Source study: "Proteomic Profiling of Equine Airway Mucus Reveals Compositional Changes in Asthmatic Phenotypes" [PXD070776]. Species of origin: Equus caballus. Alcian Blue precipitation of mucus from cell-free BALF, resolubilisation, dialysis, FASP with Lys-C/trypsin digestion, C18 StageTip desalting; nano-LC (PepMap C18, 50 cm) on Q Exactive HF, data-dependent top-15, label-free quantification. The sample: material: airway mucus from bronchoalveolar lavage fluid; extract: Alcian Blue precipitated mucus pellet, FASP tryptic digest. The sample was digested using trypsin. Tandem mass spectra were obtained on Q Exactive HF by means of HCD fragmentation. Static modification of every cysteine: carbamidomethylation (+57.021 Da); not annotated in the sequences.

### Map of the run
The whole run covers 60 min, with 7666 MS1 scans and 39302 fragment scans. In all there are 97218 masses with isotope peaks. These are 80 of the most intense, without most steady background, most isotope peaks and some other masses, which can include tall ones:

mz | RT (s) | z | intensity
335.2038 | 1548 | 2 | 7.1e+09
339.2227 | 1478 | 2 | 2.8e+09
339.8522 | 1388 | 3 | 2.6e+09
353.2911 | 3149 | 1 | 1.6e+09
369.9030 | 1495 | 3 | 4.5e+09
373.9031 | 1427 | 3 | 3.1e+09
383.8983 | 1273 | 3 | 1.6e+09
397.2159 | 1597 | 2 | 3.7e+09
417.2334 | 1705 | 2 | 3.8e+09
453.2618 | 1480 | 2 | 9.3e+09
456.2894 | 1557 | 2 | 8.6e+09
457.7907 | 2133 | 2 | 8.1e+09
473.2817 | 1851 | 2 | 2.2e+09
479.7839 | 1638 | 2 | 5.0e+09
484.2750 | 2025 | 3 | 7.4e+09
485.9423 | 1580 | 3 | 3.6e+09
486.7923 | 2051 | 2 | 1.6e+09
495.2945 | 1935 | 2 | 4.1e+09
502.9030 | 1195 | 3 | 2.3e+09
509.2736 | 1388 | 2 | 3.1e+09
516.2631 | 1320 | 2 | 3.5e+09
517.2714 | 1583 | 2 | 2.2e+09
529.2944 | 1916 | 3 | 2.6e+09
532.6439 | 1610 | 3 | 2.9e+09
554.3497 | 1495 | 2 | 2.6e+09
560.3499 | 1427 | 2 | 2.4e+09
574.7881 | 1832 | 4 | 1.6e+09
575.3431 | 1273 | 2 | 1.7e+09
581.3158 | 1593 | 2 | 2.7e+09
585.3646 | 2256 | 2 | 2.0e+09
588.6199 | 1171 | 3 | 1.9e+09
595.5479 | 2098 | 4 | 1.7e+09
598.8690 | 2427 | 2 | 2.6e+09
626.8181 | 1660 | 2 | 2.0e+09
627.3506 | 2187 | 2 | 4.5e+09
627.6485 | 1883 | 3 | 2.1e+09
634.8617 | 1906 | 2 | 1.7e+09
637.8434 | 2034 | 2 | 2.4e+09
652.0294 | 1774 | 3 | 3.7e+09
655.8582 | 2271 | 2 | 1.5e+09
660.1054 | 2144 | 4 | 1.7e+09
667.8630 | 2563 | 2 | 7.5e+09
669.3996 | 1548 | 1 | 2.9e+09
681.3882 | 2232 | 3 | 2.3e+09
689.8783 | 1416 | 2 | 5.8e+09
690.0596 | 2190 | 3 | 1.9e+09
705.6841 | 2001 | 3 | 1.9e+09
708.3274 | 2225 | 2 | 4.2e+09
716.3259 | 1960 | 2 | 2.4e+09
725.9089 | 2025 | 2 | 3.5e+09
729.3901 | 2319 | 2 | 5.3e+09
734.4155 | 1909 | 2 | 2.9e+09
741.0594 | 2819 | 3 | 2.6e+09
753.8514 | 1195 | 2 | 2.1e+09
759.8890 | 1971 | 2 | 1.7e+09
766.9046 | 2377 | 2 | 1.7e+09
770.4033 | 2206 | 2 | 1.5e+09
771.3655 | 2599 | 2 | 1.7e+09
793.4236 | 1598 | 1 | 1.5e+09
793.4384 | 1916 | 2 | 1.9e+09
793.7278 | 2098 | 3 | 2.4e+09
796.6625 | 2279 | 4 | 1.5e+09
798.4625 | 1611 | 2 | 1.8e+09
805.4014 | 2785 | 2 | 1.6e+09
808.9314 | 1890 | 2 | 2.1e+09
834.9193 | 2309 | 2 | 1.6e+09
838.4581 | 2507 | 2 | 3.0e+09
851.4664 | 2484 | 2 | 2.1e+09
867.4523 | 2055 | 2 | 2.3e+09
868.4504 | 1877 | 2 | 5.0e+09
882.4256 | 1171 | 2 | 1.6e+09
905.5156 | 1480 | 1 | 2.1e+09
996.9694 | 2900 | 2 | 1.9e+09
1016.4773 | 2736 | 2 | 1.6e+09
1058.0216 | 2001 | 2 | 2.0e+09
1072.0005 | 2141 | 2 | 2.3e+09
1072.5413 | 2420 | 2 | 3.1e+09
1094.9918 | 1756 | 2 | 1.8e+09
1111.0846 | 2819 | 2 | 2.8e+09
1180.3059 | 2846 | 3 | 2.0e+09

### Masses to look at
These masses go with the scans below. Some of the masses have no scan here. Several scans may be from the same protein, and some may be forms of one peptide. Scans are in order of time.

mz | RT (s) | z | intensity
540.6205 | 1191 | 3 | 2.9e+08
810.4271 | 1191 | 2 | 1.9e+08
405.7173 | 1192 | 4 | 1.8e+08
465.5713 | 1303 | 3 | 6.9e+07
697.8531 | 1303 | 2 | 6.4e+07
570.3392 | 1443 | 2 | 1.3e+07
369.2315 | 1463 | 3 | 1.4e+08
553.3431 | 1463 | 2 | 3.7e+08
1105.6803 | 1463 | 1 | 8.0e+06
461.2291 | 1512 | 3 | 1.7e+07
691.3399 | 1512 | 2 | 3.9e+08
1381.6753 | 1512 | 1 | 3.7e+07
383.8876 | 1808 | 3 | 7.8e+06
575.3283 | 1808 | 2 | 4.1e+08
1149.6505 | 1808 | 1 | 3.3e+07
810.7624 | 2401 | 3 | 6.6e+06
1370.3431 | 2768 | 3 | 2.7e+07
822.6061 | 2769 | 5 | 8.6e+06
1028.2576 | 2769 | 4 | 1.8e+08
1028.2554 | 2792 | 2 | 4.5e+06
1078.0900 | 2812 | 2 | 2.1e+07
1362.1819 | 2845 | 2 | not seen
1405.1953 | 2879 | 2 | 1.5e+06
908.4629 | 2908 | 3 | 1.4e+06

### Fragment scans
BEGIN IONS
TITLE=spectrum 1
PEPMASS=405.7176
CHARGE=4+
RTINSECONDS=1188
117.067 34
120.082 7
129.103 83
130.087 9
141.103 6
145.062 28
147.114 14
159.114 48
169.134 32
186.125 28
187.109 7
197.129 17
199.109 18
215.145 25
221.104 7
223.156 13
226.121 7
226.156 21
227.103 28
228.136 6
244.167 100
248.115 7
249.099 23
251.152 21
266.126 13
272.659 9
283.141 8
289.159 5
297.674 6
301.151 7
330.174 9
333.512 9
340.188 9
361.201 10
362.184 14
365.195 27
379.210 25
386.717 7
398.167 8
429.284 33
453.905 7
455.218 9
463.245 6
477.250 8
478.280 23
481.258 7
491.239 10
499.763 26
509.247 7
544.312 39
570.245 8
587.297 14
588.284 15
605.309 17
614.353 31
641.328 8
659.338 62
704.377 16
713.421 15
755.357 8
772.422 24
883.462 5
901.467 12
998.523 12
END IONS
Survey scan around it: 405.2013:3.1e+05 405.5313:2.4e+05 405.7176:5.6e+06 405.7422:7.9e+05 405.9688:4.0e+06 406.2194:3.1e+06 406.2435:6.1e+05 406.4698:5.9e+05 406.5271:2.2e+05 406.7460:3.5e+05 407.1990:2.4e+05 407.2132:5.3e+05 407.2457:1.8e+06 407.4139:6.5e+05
Assignments:
mz,ion
147.114,y1 +K
244.167,y2 +P
429.284,y4 +GK
215.145,y4++
544.312,y5 +D
272.659,y5++
659.338,y6 +D
330.174,y6++
772.422,y7 +L
386.717,y7++
901.467,y8 +E
998.523,y9 +P
499.763,y9++
333.512,y9+++
145.062,b2 +GS
509.247,b5 +VQH
481.258,b9++
129.103,y1-H2O
130.087,y1-NH3
226.156,y2-H2O
641.328,y6-H2O
883.462,y8-H2O
226.121,b3-H2O
491.239,b5-H2O
605.309,b6-NH3
117.067,a2
159.114,int SV-CO
186.125,int GK
187.109,int SV
199.109,int PE-CO
223.156,int HL-CO
227.103,int PE
228.136,int VQ
251.152,int HL
266.126,int QH
301.151,int DGK
340.188,int LPE
365.195,int VQH
379.210,int QHL
455.218,int PELD
477.250,int HLPE
478.280,int VQHL
570.245,int PELDD
Sequence: GSVQHLPELDDGKPK (confident)
Protein: Fetuin B (FETUB, F6RRV1)

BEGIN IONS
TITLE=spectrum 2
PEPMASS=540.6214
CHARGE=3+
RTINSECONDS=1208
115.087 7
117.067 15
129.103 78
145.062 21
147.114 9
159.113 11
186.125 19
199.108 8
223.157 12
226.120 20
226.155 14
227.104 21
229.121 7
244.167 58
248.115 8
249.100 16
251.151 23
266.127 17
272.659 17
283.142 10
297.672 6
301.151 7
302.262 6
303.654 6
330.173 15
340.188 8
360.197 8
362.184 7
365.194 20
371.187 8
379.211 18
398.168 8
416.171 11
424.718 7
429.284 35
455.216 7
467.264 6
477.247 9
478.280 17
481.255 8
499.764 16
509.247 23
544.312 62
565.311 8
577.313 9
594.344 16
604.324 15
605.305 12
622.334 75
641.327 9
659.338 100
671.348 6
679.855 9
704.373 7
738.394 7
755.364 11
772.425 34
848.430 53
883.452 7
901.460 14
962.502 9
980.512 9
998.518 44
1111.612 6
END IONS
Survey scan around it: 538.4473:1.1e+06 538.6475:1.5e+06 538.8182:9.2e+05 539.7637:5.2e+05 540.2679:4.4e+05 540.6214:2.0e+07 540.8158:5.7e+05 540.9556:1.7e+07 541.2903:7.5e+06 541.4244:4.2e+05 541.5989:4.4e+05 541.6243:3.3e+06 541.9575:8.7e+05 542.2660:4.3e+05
The same neutral mass as scan 1, at another charge and at about the same time. Shared peaks include that scan's y5, y5++, y6, y6++, y7, y8, y9 and y9++.
Assignments:
mz,ion
147.114,y1 +K
244.167,y2 +P
429.284,y4 +GK
544.312,y5 +D
272.659,y5++
659.338,y6 +D
330.173,y6++
772.425,y7 +L
901.460,y8 +E
998.518,y9 +P
499.764,y9++
1111.612,y10 +L
738.394,y13++ +VQH
145.062,b2 +GS
509.247,b5 +VQH
622.334,b6 +L
360.197,b7++ +P
848.430,b8 +E
424.718,b8++
129.103,y1-H2O
226.155,y2-H2O
641.327,y6-H2O
883.452,y8-H2O
980.512,y9-H2O
679.855,y12-H2O++
226.120,b3-H2O
604.324,b6-H2O
605.305,b6-NH3
117.067,a2
481.255,a5
186.125,int GK
199.108,int PE-CO
223.157,int HL-CO
227.104,int PE
229.121,int LD
251.151,int HL
266.127,int QH
301.151,int DGK
340.188,int LPE
365.194,int VQH
379.211,int QHL
455.216,int PELD
477.247,int HLPE
478.280,int VQHL
Sequence: GSVQHLPELDDGKPK (confident)
Protein: Fetuin B (FETUB, F6RRV1)

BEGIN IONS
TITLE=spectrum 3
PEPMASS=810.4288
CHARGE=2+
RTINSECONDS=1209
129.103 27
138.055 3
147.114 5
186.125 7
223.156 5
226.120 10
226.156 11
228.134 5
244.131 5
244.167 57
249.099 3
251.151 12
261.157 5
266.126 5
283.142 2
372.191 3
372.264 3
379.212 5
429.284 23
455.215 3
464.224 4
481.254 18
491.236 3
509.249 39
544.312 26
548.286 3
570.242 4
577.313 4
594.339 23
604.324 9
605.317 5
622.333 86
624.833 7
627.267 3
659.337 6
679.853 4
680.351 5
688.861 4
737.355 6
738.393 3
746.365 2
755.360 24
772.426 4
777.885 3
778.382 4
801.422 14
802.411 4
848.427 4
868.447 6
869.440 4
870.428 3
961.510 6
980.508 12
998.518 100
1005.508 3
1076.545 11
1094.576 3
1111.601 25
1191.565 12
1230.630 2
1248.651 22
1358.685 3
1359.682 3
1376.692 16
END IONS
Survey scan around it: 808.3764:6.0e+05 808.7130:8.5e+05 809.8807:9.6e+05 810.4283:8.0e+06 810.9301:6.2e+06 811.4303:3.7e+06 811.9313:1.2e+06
Same neutral mass as scan 2, at another charge and at about the same time. Recurring here: scan 2's y2, y4, y5, y6, y7, y9, y10 and y13++.
Assignments:
mz,ion
147.114,y1 +K
244.167,y2 +P
372.264,y3 +K
429.284,y4 +G
544.312,y5 +D
659.337,y6 +D
772.426,y7 +L
998.518,y9 +PE
1111.601,y10 +L
1248.651,y11 +H
624.833,y11++
688.861,y12++ +Q
738.393,y13++ +V
244.131,b3 +GSV
372.191,b4 +Q
509.249,b5 +H
622.333,b6 +L
848.427,b8 +PE
961.510,b9 +L
481.254,b9++
1076.545,b10 +D
1191.565,b11 +D
1376.692,b13 +GK
129.103,y1-H2O
226.156,y2-H2O
980.508,y9-H2O
1094.576,y10-NH3
1230.630,y11-H2O
1359.682,y12-NH3
679.853,y12-H2O++
680.351,y12-NH3++
226.120,b3-H2O
491.236,b5-H2O
604.324,b6-H2O
1358.685,b13-H2O
594.339,a6
801.422,precursor-H2O++
186.125,int GK
223.156,int HL-CO
228.134,int VQ
251.151,int HL
266.126,int QH
379.212,int QHL
455.215,int PELD
570.242,int PELDD
627.267,int PELDDG
Sequence: GSVQHLPELDDGKPK (confident)
Protein: Fetuin B (FETUB, F6RRV1)

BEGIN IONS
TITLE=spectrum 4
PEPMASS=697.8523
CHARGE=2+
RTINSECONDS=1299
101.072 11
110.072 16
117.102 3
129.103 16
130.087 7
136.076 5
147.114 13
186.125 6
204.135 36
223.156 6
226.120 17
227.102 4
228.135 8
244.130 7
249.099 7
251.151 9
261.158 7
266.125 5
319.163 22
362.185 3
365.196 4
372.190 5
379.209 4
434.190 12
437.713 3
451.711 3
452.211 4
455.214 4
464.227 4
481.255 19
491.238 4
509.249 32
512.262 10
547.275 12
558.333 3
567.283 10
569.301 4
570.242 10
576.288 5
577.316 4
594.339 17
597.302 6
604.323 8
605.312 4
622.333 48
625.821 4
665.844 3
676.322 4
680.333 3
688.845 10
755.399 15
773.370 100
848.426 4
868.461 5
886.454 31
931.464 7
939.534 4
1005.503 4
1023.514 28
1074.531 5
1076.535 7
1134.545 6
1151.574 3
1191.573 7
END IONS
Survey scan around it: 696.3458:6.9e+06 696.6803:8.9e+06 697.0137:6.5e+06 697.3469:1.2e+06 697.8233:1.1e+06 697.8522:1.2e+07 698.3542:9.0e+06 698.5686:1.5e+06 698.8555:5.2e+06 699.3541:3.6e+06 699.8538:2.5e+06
Compared with scan 1, this peptide measures about 225.15 Da lighter. The peaks in common include scan 1's b5 and y1. Shifted by that mass: scan 1's y4 to 204.135 (y2 here), y5 to 319.163 (y3 here), y6 to 434.190 (y4 here), y7 to 547.275 (y5 here), y8 to 676.322 (y6 here).
Assignments:
mz,ion
147.114,y1 +K
204.135,y2 +G
319.163,y3 +D
434.190,y4 +D
547.275,y5 +L
676.322,y6 +E
773.370,y7 +P
886.454,y8 +L
1023.514,y9 +H
512.262,y9++
1151.574,y10 +Q
576.288,y10++
625.821,y11++ +V
244.130,b3 +GSV
372.190,b4 +Q
509.249,b5 +H
622.333,b6 +L
848.426,b8 +PE
1076.535,b10 +LD
1191.573,b11 +D
129.103,y1-H2O
130.087,y1-NH3
186.125,y2-H2O
1005.503,y9-H2O
1134.545,y10-NH3
567.283,y10-H2O++
226.120,b3-H2O
491.238,b5-H2O
604.323,b6-H2O
605.312,b6-NH3
481.255,a5
594.339,a6
688.845,precursor-H2O++
223.156,int HL-CO
227.102,int PE
228.135,int VQ
251.151,int HL
266.125,int QH
365.196,int VQH
379.209,int QHL
455.214,int PELD
570.242,int PELDD
101.072,imm Q
110.072,imm H
Sequence: GSVQHLPELDDGK (confident)
Protein: Fetuin B (FETUB, F6RRV1)

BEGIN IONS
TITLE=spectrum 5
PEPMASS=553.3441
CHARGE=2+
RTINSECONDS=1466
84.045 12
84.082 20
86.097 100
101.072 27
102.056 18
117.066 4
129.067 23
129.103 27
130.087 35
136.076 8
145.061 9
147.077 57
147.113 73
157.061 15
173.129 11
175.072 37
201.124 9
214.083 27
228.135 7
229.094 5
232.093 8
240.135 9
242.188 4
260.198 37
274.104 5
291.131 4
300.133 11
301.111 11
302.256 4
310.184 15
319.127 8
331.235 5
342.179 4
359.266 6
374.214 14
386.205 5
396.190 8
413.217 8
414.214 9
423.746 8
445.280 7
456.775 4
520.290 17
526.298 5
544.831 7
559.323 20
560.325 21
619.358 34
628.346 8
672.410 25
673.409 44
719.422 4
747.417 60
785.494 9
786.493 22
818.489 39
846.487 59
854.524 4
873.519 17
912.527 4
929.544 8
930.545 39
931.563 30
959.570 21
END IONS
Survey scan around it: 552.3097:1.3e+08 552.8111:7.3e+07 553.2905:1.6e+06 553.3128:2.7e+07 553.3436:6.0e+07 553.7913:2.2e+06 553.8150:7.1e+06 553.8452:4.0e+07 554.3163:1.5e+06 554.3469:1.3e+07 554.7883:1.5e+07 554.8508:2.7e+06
Assignments:
mz,ion
147.113,y1 +K
260.198,y2 +I
359.266,y3 +V
520.290,b4
619.358,b5 +V
310.184,b5++
747.417,b6 +Q
374.214,b6++
846.487,b7 +V
423.746,b7++
959.570,b8 +I
129.103,y1-H2O
130.087,y1-NH3
242.188,y2-H2O
931.563,y8-H2O
719.422,a6
818.489,a7
544.831,precursor-NH3++
173.129,int SL-CO
201.124,int SL
228.135,int VQ
84.045,imm Q-NH3
84.082,imm K-NH3
86.097,imm L/I
101.072,imm Q
136.076,imm Y
Sequence: RYSLVQVIK (confident)
Protein: Fetuin B (FETUB, F6RRV1)
Apparently also in the isolation window: SSGSLLNNAIK (2+), giving b2 175.072, b3 232.093, b4 319.127, y3 331.235, y4 445.280, y5 559.323, y6 672.410, y7 785.494, y9 929.544

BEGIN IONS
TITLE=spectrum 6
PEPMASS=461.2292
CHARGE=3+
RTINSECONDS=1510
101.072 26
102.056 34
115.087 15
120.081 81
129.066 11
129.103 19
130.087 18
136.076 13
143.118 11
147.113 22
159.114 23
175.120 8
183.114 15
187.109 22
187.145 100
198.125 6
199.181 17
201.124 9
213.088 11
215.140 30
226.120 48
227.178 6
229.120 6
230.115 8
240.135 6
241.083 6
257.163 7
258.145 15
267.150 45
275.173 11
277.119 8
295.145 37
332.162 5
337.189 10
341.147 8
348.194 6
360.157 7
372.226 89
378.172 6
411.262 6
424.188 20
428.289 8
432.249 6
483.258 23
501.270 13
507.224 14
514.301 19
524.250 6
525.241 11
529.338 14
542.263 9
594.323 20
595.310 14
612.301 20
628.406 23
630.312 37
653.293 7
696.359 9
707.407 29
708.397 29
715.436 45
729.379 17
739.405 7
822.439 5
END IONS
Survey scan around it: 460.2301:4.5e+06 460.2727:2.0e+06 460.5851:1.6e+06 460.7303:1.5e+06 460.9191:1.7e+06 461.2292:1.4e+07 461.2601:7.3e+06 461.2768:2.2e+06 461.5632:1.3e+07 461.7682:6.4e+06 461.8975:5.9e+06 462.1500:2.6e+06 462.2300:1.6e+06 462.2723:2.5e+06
Assignments:
mz,ion
147.113,y1 +K
275.173,y2 +Q
372.226,y3 +P
501.270,y4 +E
630.312,y5 +E
729.379,y6 +V
295.145,b2 +FF
424.188,b3 +E
525.241,b4 +T
653.293,b5 +Q
129.103,y1-H2O
130.087,y1-NH3
257.163,y2-H2O
258.145,y2-NH3
483.258,y4-H2O
612.301,y5-H2O
507.224,b4-H2O
267.150,a2
101.072,imm Q
102.056,imm E
120.081,imm F
Sequence: FFETQVEEPQK (confident)
Protein: Fetuin B (FETUB, F6RRV1)

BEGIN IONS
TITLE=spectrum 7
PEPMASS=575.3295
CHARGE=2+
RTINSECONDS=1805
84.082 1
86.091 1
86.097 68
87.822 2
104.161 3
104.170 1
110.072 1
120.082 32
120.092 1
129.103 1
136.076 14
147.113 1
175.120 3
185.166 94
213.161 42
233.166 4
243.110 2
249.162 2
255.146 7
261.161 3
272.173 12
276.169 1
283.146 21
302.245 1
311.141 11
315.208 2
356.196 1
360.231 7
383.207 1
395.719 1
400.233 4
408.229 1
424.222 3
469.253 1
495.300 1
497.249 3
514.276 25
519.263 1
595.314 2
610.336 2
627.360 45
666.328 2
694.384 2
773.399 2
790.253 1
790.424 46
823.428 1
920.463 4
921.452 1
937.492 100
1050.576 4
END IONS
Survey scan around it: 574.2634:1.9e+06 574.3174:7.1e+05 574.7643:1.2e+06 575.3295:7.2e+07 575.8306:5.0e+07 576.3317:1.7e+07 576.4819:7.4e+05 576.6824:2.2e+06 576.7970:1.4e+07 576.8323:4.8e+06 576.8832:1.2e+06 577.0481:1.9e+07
Assignments:
mz,ion
175.120,y1 +R
272.173,y2 +P
400.233,y3 +Q
514.276,y4 +N
627.360,y5 +I
790.424,y6 +Y
395.719,y6++
937.492,y7 +F
469.253,y7++
1050.576,y8 +I
213.161,b2 +VI
360.231,b3 +F
255.146,y2-NH3
383.207,y3-NH3
497.249,y4-NH3
610.336,y5-NH3
773.399,y6-NH3
920.463,y7-NH3
185.166,a2
233.166,int IF-CO
243.110,int NQ
261.161,int IF
283.146,int FY-CO
311.141,int FY
356.196,int INQ
424.222,int IFY
519.263,int YINQ
86.097,imm L/I
120.082,imm F
136.076,imm Y
Sequence: VIFYINQPR (confident)
Protein: Fetuin B (FETUB, F6RRV1)

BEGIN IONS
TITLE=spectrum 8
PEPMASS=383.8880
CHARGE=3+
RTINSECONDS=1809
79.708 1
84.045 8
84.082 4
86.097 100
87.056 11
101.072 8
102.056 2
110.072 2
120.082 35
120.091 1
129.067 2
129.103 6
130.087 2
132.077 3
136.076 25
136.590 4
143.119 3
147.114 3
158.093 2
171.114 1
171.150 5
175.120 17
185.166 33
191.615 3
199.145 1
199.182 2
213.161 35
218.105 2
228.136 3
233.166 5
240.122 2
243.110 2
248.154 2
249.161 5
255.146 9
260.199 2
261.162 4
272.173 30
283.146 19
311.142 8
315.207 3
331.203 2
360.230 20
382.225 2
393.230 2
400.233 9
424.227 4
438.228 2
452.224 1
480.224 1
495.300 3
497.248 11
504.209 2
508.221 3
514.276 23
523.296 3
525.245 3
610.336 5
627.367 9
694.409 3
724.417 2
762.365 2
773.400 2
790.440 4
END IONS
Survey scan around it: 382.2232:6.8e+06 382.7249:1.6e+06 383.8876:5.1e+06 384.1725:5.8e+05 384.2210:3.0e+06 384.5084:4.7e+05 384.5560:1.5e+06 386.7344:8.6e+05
Same neutral mass as scan 7, at another charge and at about the same time. Recurring here: that scan's b2, b3, y1, y2, y3, y4 and y5.
Assignments:
mz,ion
175.120,y1 +R
272.173,y2 +P
136.590,y2++
400.233,y3 +Q
514.276,y4 +N
627.367,y5 +I
213.161,b2 +VI
360.230,b3 +F
523.296,b4 +Y
158.093,y1-NH3
255.146,y2-NH3
497.248,y4-NH3
610.336,y5-NH3
773.400,y6-NH3
185.166,a2
495.300,a4
228.136,int IN
233.166,int IF-CO
243.110,int NQ
261.162,int IF
283.146,int FY-CO
311.142,int FY
424.227,int IFY
84.045,imm Q-NH3
86.097,imm L/I
87.056,imm N
101.072,imm Q
120.082,imm F
136.076,imm Y
Sequence: VIFYINQPR (confident)
Protein: Fetuin B (FETUB, F6RRV1)

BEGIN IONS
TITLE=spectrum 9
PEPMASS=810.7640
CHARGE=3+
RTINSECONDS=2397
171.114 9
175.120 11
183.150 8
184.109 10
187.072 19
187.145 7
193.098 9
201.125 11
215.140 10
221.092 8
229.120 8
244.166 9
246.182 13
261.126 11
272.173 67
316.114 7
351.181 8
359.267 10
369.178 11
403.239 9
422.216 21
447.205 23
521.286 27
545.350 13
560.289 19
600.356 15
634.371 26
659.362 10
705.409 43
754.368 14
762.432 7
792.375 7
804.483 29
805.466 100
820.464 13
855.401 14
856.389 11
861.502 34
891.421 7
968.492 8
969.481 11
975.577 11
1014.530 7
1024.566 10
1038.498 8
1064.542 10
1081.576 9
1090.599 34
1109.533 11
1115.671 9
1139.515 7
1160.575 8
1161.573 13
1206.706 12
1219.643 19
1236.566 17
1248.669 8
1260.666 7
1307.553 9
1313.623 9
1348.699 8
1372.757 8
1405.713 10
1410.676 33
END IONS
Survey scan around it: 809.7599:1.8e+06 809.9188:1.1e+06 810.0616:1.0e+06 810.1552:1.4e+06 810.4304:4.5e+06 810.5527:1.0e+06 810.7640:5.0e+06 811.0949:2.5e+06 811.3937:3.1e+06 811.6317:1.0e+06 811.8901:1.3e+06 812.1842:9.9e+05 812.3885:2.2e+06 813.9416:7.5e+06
Assignments:
mz,ion
246.182,y2 +VK
359.267,y3 +I
545.350,y4 +W
805.466,y6 +PY
403.239,y6++
975.577,y8 +GI
1090.599,y9 +N(+0.98)
1219.643,y10 +E
1348.699,y11 +E
1405.713,y12 +G
351.181,b3 +VNH
422.216,b4 +A
521.286,b5 +V
634.371,b6 +L
705.409,b7 +A
804.483,b8 +V
861.502,b9 +G
1024.566,b10 +Y
1081.576,b11 +G
171.114,int AV
187.072,int GE
193.098,int GY-CO
221.092,int GY
261.126,int PY
316.114,int GEE
447.205,int PYW
560.289,int IPYW
659.362,int PYWIV
Sequence: VNHAVLAVGYGEEN(+0.98)GIPYWIVK at M+1 (fairly confident)
Protein: Pro-cathepsin H (A0A5F5PPS9)

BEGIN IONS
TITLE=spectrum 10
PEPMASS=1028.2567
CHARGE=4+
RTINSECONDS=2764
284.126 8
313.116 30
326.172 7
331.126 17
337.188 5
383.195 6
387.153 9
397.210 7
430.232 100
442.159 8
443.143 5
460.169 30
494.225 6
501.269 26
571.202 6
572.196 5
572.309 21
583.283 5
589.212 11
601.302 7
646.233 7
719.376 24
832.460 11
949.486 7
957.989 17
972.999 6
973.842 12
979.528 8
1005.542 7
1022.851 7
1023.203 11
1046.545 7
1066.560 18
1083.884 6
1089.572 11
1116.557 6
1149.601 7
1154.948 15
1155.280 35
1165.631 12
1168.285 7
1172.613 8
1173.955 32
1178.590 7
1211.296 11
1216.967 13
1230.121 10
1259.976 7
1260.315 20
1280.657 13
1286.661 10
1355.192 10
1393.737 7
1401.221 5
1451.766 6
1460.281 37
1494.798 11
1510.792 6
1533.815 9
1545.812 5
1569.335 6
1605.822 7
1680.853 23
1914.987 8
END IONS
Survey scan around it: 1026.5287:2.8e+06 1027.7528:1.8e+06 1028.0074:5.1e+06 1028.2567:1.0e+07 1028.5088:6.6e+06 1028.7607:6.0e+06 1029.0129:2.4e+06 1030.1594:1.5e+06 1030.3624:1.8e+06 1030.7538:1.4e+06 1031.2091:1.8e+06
Assignments:
mz,ion
430.232,y4
501.269,y5 +A
572.309,y6 +A
719.376,y7 +F
832.460,y8 +L
979.528,y9 +F
1066.560,y10 +S
1165.631,y11 +V
1280.657,y12 +D
1393.737,y13 +L
1494.798,y14 +T
1680.853,y16 +GE
1914.987,y18 +PH
957.989,y18++
1172.613,y22++
1230.121,y23++ +D
1286.661,y24++ +L
1355.192,y25++ +H
973.842,y27+++ +PL
1022.851,y28+++ +F
1046.545,y29+++ +A
1089.572,y30+++ +E
1173.955,y33+++ +GPV
1216.967,y34+++ +E
1259.976,y35+++ +E
331.126,b3 +DSQ
460.169,b4 +E
589.212,b5 +E
646.233,b6 +G
1605.822,y15-H2O
949.486,y18-NH3++
313.116,b3-H2O
442.159,b4-H2O
443.143,b4-NH3
571.202,b5-H2O
284.126,int EGP
326.172,int PVE
383.195,int EGPV
387.153,int QEE
397.210,int PVEA
1260.315,y35+++ M+1
Sequence: DSQEEGPVEAFPLHLDLTTNPHGETLDVSFLFAAPGEK at M+2 (confident)
Protein: Fetuin B (FETUB, F6RRV1)

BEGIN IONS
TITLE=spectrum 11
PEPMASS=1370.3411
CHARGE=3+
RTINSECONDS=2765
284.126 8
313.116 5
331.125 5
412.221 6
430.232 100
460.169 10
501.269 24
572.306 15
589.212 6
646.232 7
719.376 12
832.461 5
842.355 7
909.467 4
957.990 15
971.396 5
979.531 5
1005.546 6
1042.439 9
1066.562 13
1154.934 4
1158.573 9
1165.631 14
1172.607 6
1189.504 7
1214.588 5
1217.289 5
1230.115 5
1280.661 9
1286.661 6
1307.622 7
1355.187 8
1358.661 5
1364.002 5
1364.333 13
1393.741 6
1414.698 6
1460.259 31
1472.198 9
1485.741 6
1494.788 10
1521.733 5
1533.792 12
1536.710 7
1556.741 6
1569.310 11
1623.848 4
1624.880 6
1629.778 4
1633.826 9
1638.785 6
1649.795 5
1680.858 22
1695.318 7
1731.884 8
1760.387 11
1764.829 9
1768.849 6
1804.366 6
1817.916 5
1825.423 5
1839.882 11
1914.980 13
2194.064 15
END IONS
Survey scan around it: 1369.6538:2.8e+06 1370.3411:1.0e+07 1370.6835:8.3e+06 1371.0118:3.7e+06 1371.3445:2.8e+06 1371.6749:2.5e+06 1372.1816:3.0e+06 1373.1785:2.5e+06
Assignments:
mz,ion
430.232,y4
501.269,y5 +A
572.306,y6 +A
719.376,y7 +F
832.461,y8 +L
979.531,y9 +F
1066.562,y10 +S
1165.631,y11 +V
1280.661,y12 +D
1393.741,y13 +L
1494.788,y14 +T
1623.848,y15 +E
1680.858,y16 +G
1817.916,y17 +H
909.467,y17++
1914.980,y18 +P
957.990,y18++
1172.607,y22++
1230.115,y23++ +D
1286.661,y24++ +L
1355.187,y25++ +H
1460.259,y27++ +PL
1533.792,y28++ +F
1569.310,y29++ +A
1633.826,y30++ +E
1731.884,y32++ +PV
1760.387,y33++ +G
331.125,b3 +DSQ
460.169,b4 +E
589.212,b5 +E
646.232,b6 +G
842.355,b8 +PV
971.396,b9 +E
1042.439,b10 +A
1189.504,b11 +F
1536.710,b14 +PLH
1649.795,b15 +L
1764.829,b16 +D
2194.064,b20
1214.588,b22++ +PH
1307.622,b24++ +GE
1414.698,b26++ +TL
1472.198,b27++ +D
1521.733,b28++ +V
1638.785,b30++ +SF
1695.318,b31++ +L
1768.849,b32++ +F
1804.366,b33++ +A
1839.882,b34++ +A
412.221,y4-H2O
313.116,b3-H2O
1556.741,b29-NH3++
1629.778,b30-H2O++
1364.002,precursor-H2O+++
1364.333,precursor-NH3+++
284.126,int EGP
Sequence: DSQEEGPVEAFPLHLDLTTNPHGETLDVSFLFAAPGEK at M+1 (confident)
Protein: Fetuin B (FETUB, F6RRV1)

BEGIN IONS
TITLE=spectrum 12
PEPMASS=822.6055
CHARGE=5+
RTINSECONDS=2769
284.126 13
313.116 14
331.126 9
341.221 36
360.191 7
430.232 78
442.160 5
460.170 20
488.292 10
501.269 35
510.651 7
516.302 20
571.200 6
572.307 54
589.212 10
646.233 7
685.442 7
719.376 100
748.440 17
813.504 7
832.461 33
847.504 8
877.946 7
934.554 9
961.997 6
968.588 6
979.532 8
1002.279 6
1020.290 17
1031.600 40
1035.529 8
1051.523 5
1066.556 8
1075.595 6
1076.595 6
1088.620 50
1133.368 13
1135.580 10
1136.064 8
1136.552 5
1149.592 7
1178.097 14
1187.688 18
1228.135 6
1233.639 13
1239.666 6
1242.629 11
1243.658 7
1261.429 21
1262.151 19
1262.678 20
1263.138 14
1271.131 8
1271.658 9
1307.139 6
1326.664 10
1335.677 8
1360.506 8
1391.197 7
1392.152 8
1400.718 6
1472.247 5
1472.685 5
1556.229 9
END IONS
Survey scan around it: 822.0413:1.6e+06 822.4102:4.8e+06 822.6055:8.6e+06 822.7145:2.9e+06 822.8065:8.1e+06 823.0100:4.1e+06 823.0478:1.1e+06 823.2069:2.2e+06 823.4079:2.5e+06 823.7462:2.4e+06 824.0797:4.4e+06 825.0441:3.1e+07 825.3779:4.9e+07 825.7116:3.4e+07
Assignments:
mz,ion
430.232,y4
501.269,y5 +A
572.307,y6 +A
719.376,y7 +F
360.191,y7++
832.461,y8 +L
979.532,y9 +F
1066.556,y10 +S
331.126,b3 +DSQ
460.170,b4 +E
589.212,b5 +E
646.233,b6 +G
1472.685,b27++
313.116,b3-H2O
442.160,b4-H2O
571.200,b5-H2O
284.126,int EGP
Sequence: DSQEEGPVEAFPLHLDLTTN(+0.98)PHGETLDVSFLFAAPGEK (tentative) or DSQEEGPVEAFPLHLDLTTNPHGETLDVSFLFAAPGEK at M+1 (doubtful)
Deamidation and a 13C precursor both add about 1 Da.
Protein: Fetuin B (FETUB, F6RRV1)

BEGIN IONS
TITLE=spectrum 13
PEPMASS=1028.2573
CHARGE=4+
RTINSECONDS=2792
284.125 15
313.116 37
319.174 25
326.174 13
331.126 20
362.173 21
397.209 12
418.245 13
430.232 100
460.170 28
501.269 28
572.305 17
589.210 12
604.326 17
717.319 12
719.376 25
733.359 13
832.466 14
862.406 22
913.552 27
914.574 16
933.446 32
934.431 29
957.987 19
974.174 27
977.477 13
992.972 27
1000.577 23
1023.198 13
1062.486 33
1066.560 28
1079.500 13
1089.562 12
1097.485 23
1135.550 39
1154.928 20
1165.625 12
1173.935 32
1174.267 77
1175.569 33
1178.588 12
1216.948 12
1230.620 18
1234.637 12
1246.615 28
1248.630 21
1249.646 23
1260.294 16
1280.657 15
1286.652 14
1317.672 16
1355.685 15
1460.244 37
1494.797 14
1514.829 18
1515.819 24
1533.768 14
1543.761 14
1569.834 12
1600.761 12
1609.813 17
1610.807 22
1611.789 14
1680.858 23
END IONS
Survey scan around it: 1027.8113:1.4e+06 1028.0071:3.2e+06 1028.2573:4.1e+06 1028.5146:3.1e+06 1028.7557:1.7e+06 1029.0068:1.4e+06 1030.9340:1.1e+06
Assignments:
mz,ion
430.232,y4
501.269,y5 +A
572.305,y6 +A
719.376,y7 +F
832.466,y8 +L
1066.560,y10 +SF
1165.625,y11 +V
1280.657,y12 +D
1494.797,y14 +TL
1680.858,y16 +GE
957.987,y18++ +PH
1286.652,y24++
1460.244,y27++ +PLH
1533.768,y28++ +F
1089.562,y30+++ +EA
1154.928,y32+++ +PV
1173.935,y33+++ +G
1216.948,y34+++ +E
331.126,b3 +DSQ
460.170,b4 +E
589.210,b5 +E
313.116,b3-H2O
284.125,int EGP
326.174,int PVE
397.209,int PVEA
1174.267,y33+++ M+1
Sequence: DSQEEGPVEAFPLHLDLTTNPHGETLDVSFLFAAPGEK at M+2 (confident)
Protein: Fetuin B (FETUB, F6RRV1)

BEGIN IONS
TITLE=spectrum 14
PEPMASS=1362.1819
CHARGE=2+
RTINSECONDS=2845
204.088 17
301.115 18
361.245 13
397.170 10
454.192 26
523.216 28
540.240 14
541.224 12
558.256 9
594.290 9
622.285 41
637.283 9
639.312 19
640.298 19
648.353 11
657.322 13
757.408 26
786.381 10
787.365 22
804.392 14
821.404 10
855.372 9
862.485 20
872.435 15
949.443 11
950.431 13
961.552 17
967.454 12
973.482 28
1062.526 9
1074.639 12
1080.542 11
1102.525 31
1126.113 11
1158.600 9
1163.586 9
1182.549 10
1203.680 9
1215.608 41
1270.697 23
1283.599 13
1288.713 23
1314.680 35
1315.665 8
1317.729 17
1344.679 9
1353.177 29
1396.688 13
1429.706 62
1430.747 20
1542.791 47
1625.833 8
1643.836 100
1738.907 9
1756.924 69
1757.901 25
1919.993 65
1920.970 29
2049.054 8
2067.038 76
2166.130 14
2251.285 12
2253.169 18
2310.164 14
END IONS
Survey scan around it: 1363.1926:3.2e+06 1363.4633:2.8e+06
Assignments:
mz,ion
361.245,y3 +LTK
757.408,y6 +CHV
872.435,y7 +D
973.482,y8 +T
1102.525,y9 +E
1215.608,y10 +L
1314.680,y11 +V
1429.706,y12 +D
1542.791,y13 +L
1643.836,y14 +T
1756.924,y15 +L
1919.993,y16 +Y
2067.038,y17 +F
2166.130,y18 +V
2253.169,y19 +S
2310.164,y20 +G
301.115,b3 +QGD
558.256,b6 +LGS
657.322,b7 +V
804.392,b8 +F
967.454,b9 +Y
1080.542,b10 +L
1625.833,y14-H2O
1738.907,y15-H2O
2049.054,y17-H2O
397.170,b4-NH3
454.192,b5-NH3
540.240,b6-H2O
541.224,b6-NH3
639.312,b7-H2O
640.298,b7-NH3
786.381,b8-H2O
787.365,b8-NH3
949.443,b9-H2O
950.431,b9-NH3
1062.526,b10-H2O
1163.586,b11-H2O
1353.177,precursor-H2O++
Sequence: QGDLGSVFYLTLDVLETDCHVLTK (fairly confident)
Protein: Fetuin B (FETUB, F6RRV1)

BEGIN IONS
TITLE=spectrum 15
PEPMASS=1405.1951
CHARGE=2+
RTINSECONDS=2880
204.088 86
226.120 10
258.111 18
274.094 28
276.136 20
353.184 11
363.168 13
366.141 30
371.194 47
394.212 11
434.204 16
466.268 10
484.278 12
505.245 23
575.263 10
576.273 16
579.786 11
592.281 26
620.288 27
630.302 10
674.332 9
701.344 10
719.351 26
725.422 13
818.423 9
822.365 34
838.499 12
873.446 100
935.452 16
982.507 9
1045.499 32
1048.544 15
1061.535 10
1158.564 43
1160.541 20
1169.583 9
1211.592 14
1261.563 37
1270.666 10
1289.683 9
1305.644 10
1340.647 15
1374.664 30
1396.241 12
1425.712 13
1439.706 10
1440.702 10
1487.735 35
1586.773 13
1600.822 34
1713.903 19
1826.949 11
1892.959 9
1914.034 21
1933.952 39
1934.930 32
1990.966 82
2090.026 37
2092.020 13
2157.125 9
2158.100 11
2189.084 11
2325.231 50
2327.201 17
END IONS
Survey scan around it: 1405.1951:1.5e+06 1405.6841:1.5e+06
Assignments:
mz,ion
505.245,y4
592.281,y5 +S
822.365,y7 +TE
935.452,y8 +I
1048.544,y9 +L
1211.592,y10 +Y
1340.647,y11 +E
1439.706,y12 +V
1586.773,y13 +F
1933.952,y16 +PSY
1990.966,y17 +G
2090.026,y18 +V
1045.499,y18++
2189.084,y19 +V
434.204,b4
620.288,b5 +W
719.351,b6 +V
818.423,b7 +V
701.344,b6-H2O
363.168,int SFQ
1440.702,y12 M+1
Sequence: ASFQWVVGPSYFVEYLITESPCTK at M+1 (confident)
Protein: Fetuin B (FETUB, F6RRV1)

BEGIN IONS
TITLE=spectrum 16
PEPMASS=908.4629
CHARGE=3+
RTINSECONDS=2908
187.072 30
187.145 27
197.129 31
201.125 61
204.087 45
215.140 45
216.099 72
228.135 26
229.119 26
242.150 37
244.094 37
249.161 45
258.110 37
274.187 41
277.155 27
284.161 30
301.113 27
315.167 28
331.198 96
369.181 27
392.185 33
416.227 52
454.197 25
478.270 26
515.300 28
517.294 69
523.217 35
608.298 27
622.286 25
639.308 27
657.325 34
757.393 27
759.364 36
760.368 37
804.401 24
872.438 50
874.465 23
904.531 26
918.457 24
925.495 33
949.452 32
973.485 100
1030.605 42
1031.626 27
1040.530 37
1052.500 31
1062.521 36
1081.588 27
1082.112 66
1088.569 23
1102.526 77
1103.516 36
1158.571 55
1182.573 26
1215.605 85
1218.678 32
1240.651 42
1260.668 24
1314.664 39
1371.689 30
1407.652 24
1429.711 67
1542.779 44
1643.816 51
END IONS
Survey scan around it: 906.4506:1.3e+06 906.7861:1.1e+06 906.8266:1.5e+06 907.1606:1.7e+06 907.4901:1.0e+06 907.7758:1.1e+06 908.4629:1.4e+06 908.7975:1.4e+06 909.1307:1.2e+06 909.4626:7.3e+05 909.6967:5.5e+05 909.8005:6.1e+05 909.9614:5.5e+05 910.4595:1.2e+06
The same neutral mass as scan 14, in a different charge state. Shared peaks include scan 14's y7, y8, y9, y10, y11, y12, y13 and y14.
Assignments:
mz,ion
757.393,y6
872.438,y7 +D
973.485,y8 +T
1102.526,y9 +E
1215.605,y10 +L
608.298,y10++
1314.664,y11 +V
1429.711,y12 +D
1542.779,y13 +L
1643.816,y14 +T
301.113,b3 +QGD
657.325,b7
804.401,b8 +F
454.197,b5-NH3
639.308,b7-H2O
949.452,b9-H2O
1062.521,b10-H2O
Sequence: QGDLGSVFYLTLDVLETDCHVLTK (confident)
Protein: Fetuin B (FETUB, F6RRV1)

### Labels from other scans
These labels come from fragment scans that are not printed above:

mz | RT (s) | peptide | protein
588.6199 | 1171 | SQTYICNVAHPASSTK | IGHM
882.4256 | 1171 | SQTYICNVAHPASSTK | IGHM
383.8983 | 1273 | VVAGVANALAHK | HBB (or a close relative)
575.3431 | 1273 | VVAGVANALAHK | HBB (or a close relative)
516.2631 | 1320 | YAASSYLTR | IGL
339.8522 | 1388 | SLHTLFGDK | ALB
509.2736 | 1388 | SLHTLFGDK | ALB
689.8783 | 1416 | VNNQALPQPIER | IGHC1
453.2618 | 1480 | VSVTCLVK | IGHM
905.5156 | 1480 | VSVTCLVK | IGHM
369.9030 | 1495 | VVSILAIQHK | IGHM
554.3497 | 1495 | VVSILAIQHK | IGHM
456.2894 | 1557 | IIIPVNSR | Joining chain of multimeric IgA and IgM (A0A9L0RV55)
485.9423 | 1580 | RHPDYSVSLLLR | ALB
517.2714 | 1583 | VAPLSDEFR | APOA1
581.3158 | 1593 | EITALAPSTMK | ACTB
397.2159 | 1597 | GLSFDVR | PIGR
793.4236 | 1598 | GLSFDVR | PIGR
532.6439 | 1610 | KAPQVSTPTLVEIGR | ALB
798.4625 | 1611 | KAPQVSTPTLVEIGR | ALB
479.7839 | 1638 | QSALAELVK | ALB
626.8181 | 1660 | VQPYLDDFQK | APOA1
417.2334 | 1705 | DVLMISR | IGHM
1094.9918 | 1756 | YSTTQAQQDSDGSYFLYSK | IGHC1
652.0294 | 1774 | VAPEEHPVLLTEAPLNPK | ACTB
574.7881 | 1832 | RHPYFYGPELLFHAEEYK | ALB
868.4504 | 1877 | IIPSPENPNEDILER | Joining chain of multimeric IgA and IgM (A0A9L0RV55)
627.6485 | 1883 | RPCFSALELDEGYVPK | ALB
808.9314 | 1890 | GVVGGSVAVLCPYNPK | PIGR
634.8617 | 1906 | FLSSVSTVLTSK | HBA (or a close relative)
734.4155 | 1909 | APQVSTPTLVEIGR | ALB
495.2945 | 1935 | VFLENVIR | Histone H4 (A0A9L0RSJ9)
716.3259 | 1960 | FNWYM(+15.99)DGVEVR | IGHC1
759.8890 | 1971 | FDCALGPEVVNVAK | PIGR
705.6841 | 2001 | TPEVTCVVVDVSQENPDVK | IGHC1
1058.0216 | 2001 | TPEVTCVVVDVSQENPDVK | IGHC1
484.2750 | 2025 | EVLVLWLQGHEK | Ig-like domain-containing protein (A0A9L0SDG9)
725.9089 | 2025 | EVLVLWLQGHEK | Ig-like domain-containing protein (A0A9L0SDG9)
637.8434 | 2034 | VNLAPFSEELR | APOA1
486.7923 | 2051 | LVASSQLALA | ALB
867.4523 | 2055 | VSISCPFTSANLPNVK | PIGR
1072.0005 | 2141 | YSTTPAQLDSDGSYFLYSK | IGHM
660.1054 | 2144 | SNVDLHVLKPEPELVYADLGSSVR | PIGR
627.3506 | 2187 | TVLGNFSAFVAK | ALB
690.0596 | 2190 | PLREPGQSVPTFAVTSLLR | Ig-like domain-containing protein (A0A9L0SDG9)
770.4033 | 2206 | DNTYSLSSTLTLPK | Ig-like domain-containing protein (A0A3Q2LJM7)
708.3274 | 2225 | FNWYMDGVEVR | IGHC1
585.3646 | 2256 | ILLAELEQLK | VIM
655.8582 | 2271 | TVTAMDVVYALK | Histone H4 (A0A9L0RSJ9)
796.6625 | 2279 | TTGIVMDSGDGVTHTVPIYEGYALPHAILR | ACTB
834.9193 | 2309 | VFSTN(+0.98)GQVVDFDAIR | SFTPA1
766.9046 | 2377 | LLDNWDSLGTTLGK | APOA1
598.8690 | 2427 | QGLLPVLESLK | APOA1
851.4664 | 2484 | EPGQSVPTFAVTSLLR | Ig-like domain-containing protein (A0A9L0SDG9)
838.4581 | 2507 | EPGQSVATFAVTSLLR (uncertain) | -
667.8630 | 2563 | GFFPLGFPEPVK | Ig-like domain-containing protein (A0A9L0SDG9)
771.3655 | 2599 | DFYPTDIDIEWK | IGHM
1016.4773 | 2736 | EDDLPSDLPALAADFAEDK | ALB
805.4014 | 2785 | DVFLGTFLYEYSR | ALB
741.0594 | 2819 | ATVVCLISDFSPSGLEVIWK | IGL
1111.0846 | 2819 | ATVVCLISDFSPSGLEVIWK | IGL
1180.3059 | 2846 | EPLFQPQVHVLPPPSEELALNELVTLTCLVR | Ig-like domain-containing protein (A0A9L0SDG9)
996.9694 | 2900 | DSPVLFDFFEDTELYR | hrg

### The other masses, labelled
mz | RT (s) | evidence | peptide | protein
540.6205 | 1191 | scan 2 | GSVQHLPELDDGKPK | FETUB
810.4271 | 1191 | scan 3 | GSVQHLPELDDGKPK | FETUB
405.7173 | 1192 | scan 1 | GSVQHLPELDDGKPK | FETUB
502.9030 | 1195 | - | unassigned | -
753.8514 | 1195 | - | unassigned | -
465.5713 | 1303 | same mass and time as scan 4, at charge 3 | GSVQHLPELDDGK | FETUB
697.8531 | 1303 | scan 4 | GSVQHLPELDDGK | FETUB
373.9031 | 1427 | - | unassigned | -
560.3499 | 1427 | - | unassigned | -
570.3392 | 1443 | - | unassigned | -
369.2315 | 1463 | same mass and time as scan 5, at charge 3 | RYSLVQVIK | FETUB
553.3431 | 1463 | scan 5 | RYSLVQVIK | FETUB
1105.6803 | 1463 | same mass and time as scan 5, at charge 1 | RYSLVQVIK | FETUB
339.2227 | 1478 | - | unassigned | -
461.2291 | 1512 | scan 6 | FFETQVEEPQK | FETUB
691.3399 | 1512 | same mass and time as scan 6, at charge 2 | FFETQVEEPQK | FETUB
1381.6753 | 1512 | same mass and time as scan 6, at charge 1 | FFETQVEEPQK | FETUB
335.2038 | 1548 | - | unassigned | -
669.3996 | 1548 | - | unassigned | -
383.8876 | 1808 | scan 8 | VIFYINQPR | FETUB
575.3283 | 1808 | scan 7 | VIFYINQPR | FETUB
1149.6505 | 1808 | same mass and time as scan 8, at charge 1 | VIFYINQPR | FETUB
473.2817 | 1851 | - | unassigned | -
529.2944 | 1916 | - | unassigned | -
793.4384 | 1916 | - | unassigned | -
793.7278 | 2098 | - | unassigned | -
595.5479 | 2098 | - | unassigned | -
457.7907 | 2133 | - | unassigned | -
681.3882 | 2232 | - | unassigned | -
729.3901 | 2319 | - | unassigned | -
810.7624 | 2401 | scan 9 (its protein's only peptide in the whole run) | VNHAVLAVGYGEEN(+0.98)GIPYWIVK at M+1 | Pro-cathepsin H (A0A5F5PPS9) (rests on one peptide)
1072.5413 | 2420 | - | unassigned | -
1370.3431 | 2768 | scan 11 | DSQEEGPVEAFPLHLDLTTNPHGETLDVSFLFAAPGEK at M+1 | FETUB
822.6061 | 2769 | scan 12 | DSQEEGPVEAFPLHLDLTTN(+0.98)PHGETLDVSFLFAAPGEK (uncertain) | FETUB
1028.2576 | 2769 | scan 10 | DSQEEGPVEAFPLHLDLTTNPHGETLDVSFLFAAPGEK at M+2 | FETUB
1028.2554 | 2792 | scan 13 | DSQEEGPVEAFPLHLDLTTNPHGETLDVSFLFAAPGEK at M+2 | FETUB
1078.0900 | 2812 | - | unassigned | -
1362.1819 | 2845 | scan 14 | QGDLGSVFYLTLDVLETDCHVLTK | FETUB
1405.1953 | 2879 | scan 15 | ASFQWVVGPSYFVEYLITESPCTK at M+1 | FETUB
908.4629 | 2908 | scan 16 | QGDLGSVFYLTLDVLETDCHVLTK | FETUB
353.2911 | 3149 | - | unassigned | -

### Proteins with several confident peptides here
- Scans 1, 2, 3, 4, 5, 6, 7, 8, 10, 11, 12, 13, 14, 15 and 16: 8 peptides of Fetuin B (FETUB, F6RRV1). These scans cover residues 80-103, 124-132, 188-220, 262-272 and 288-340 of its 371 residues.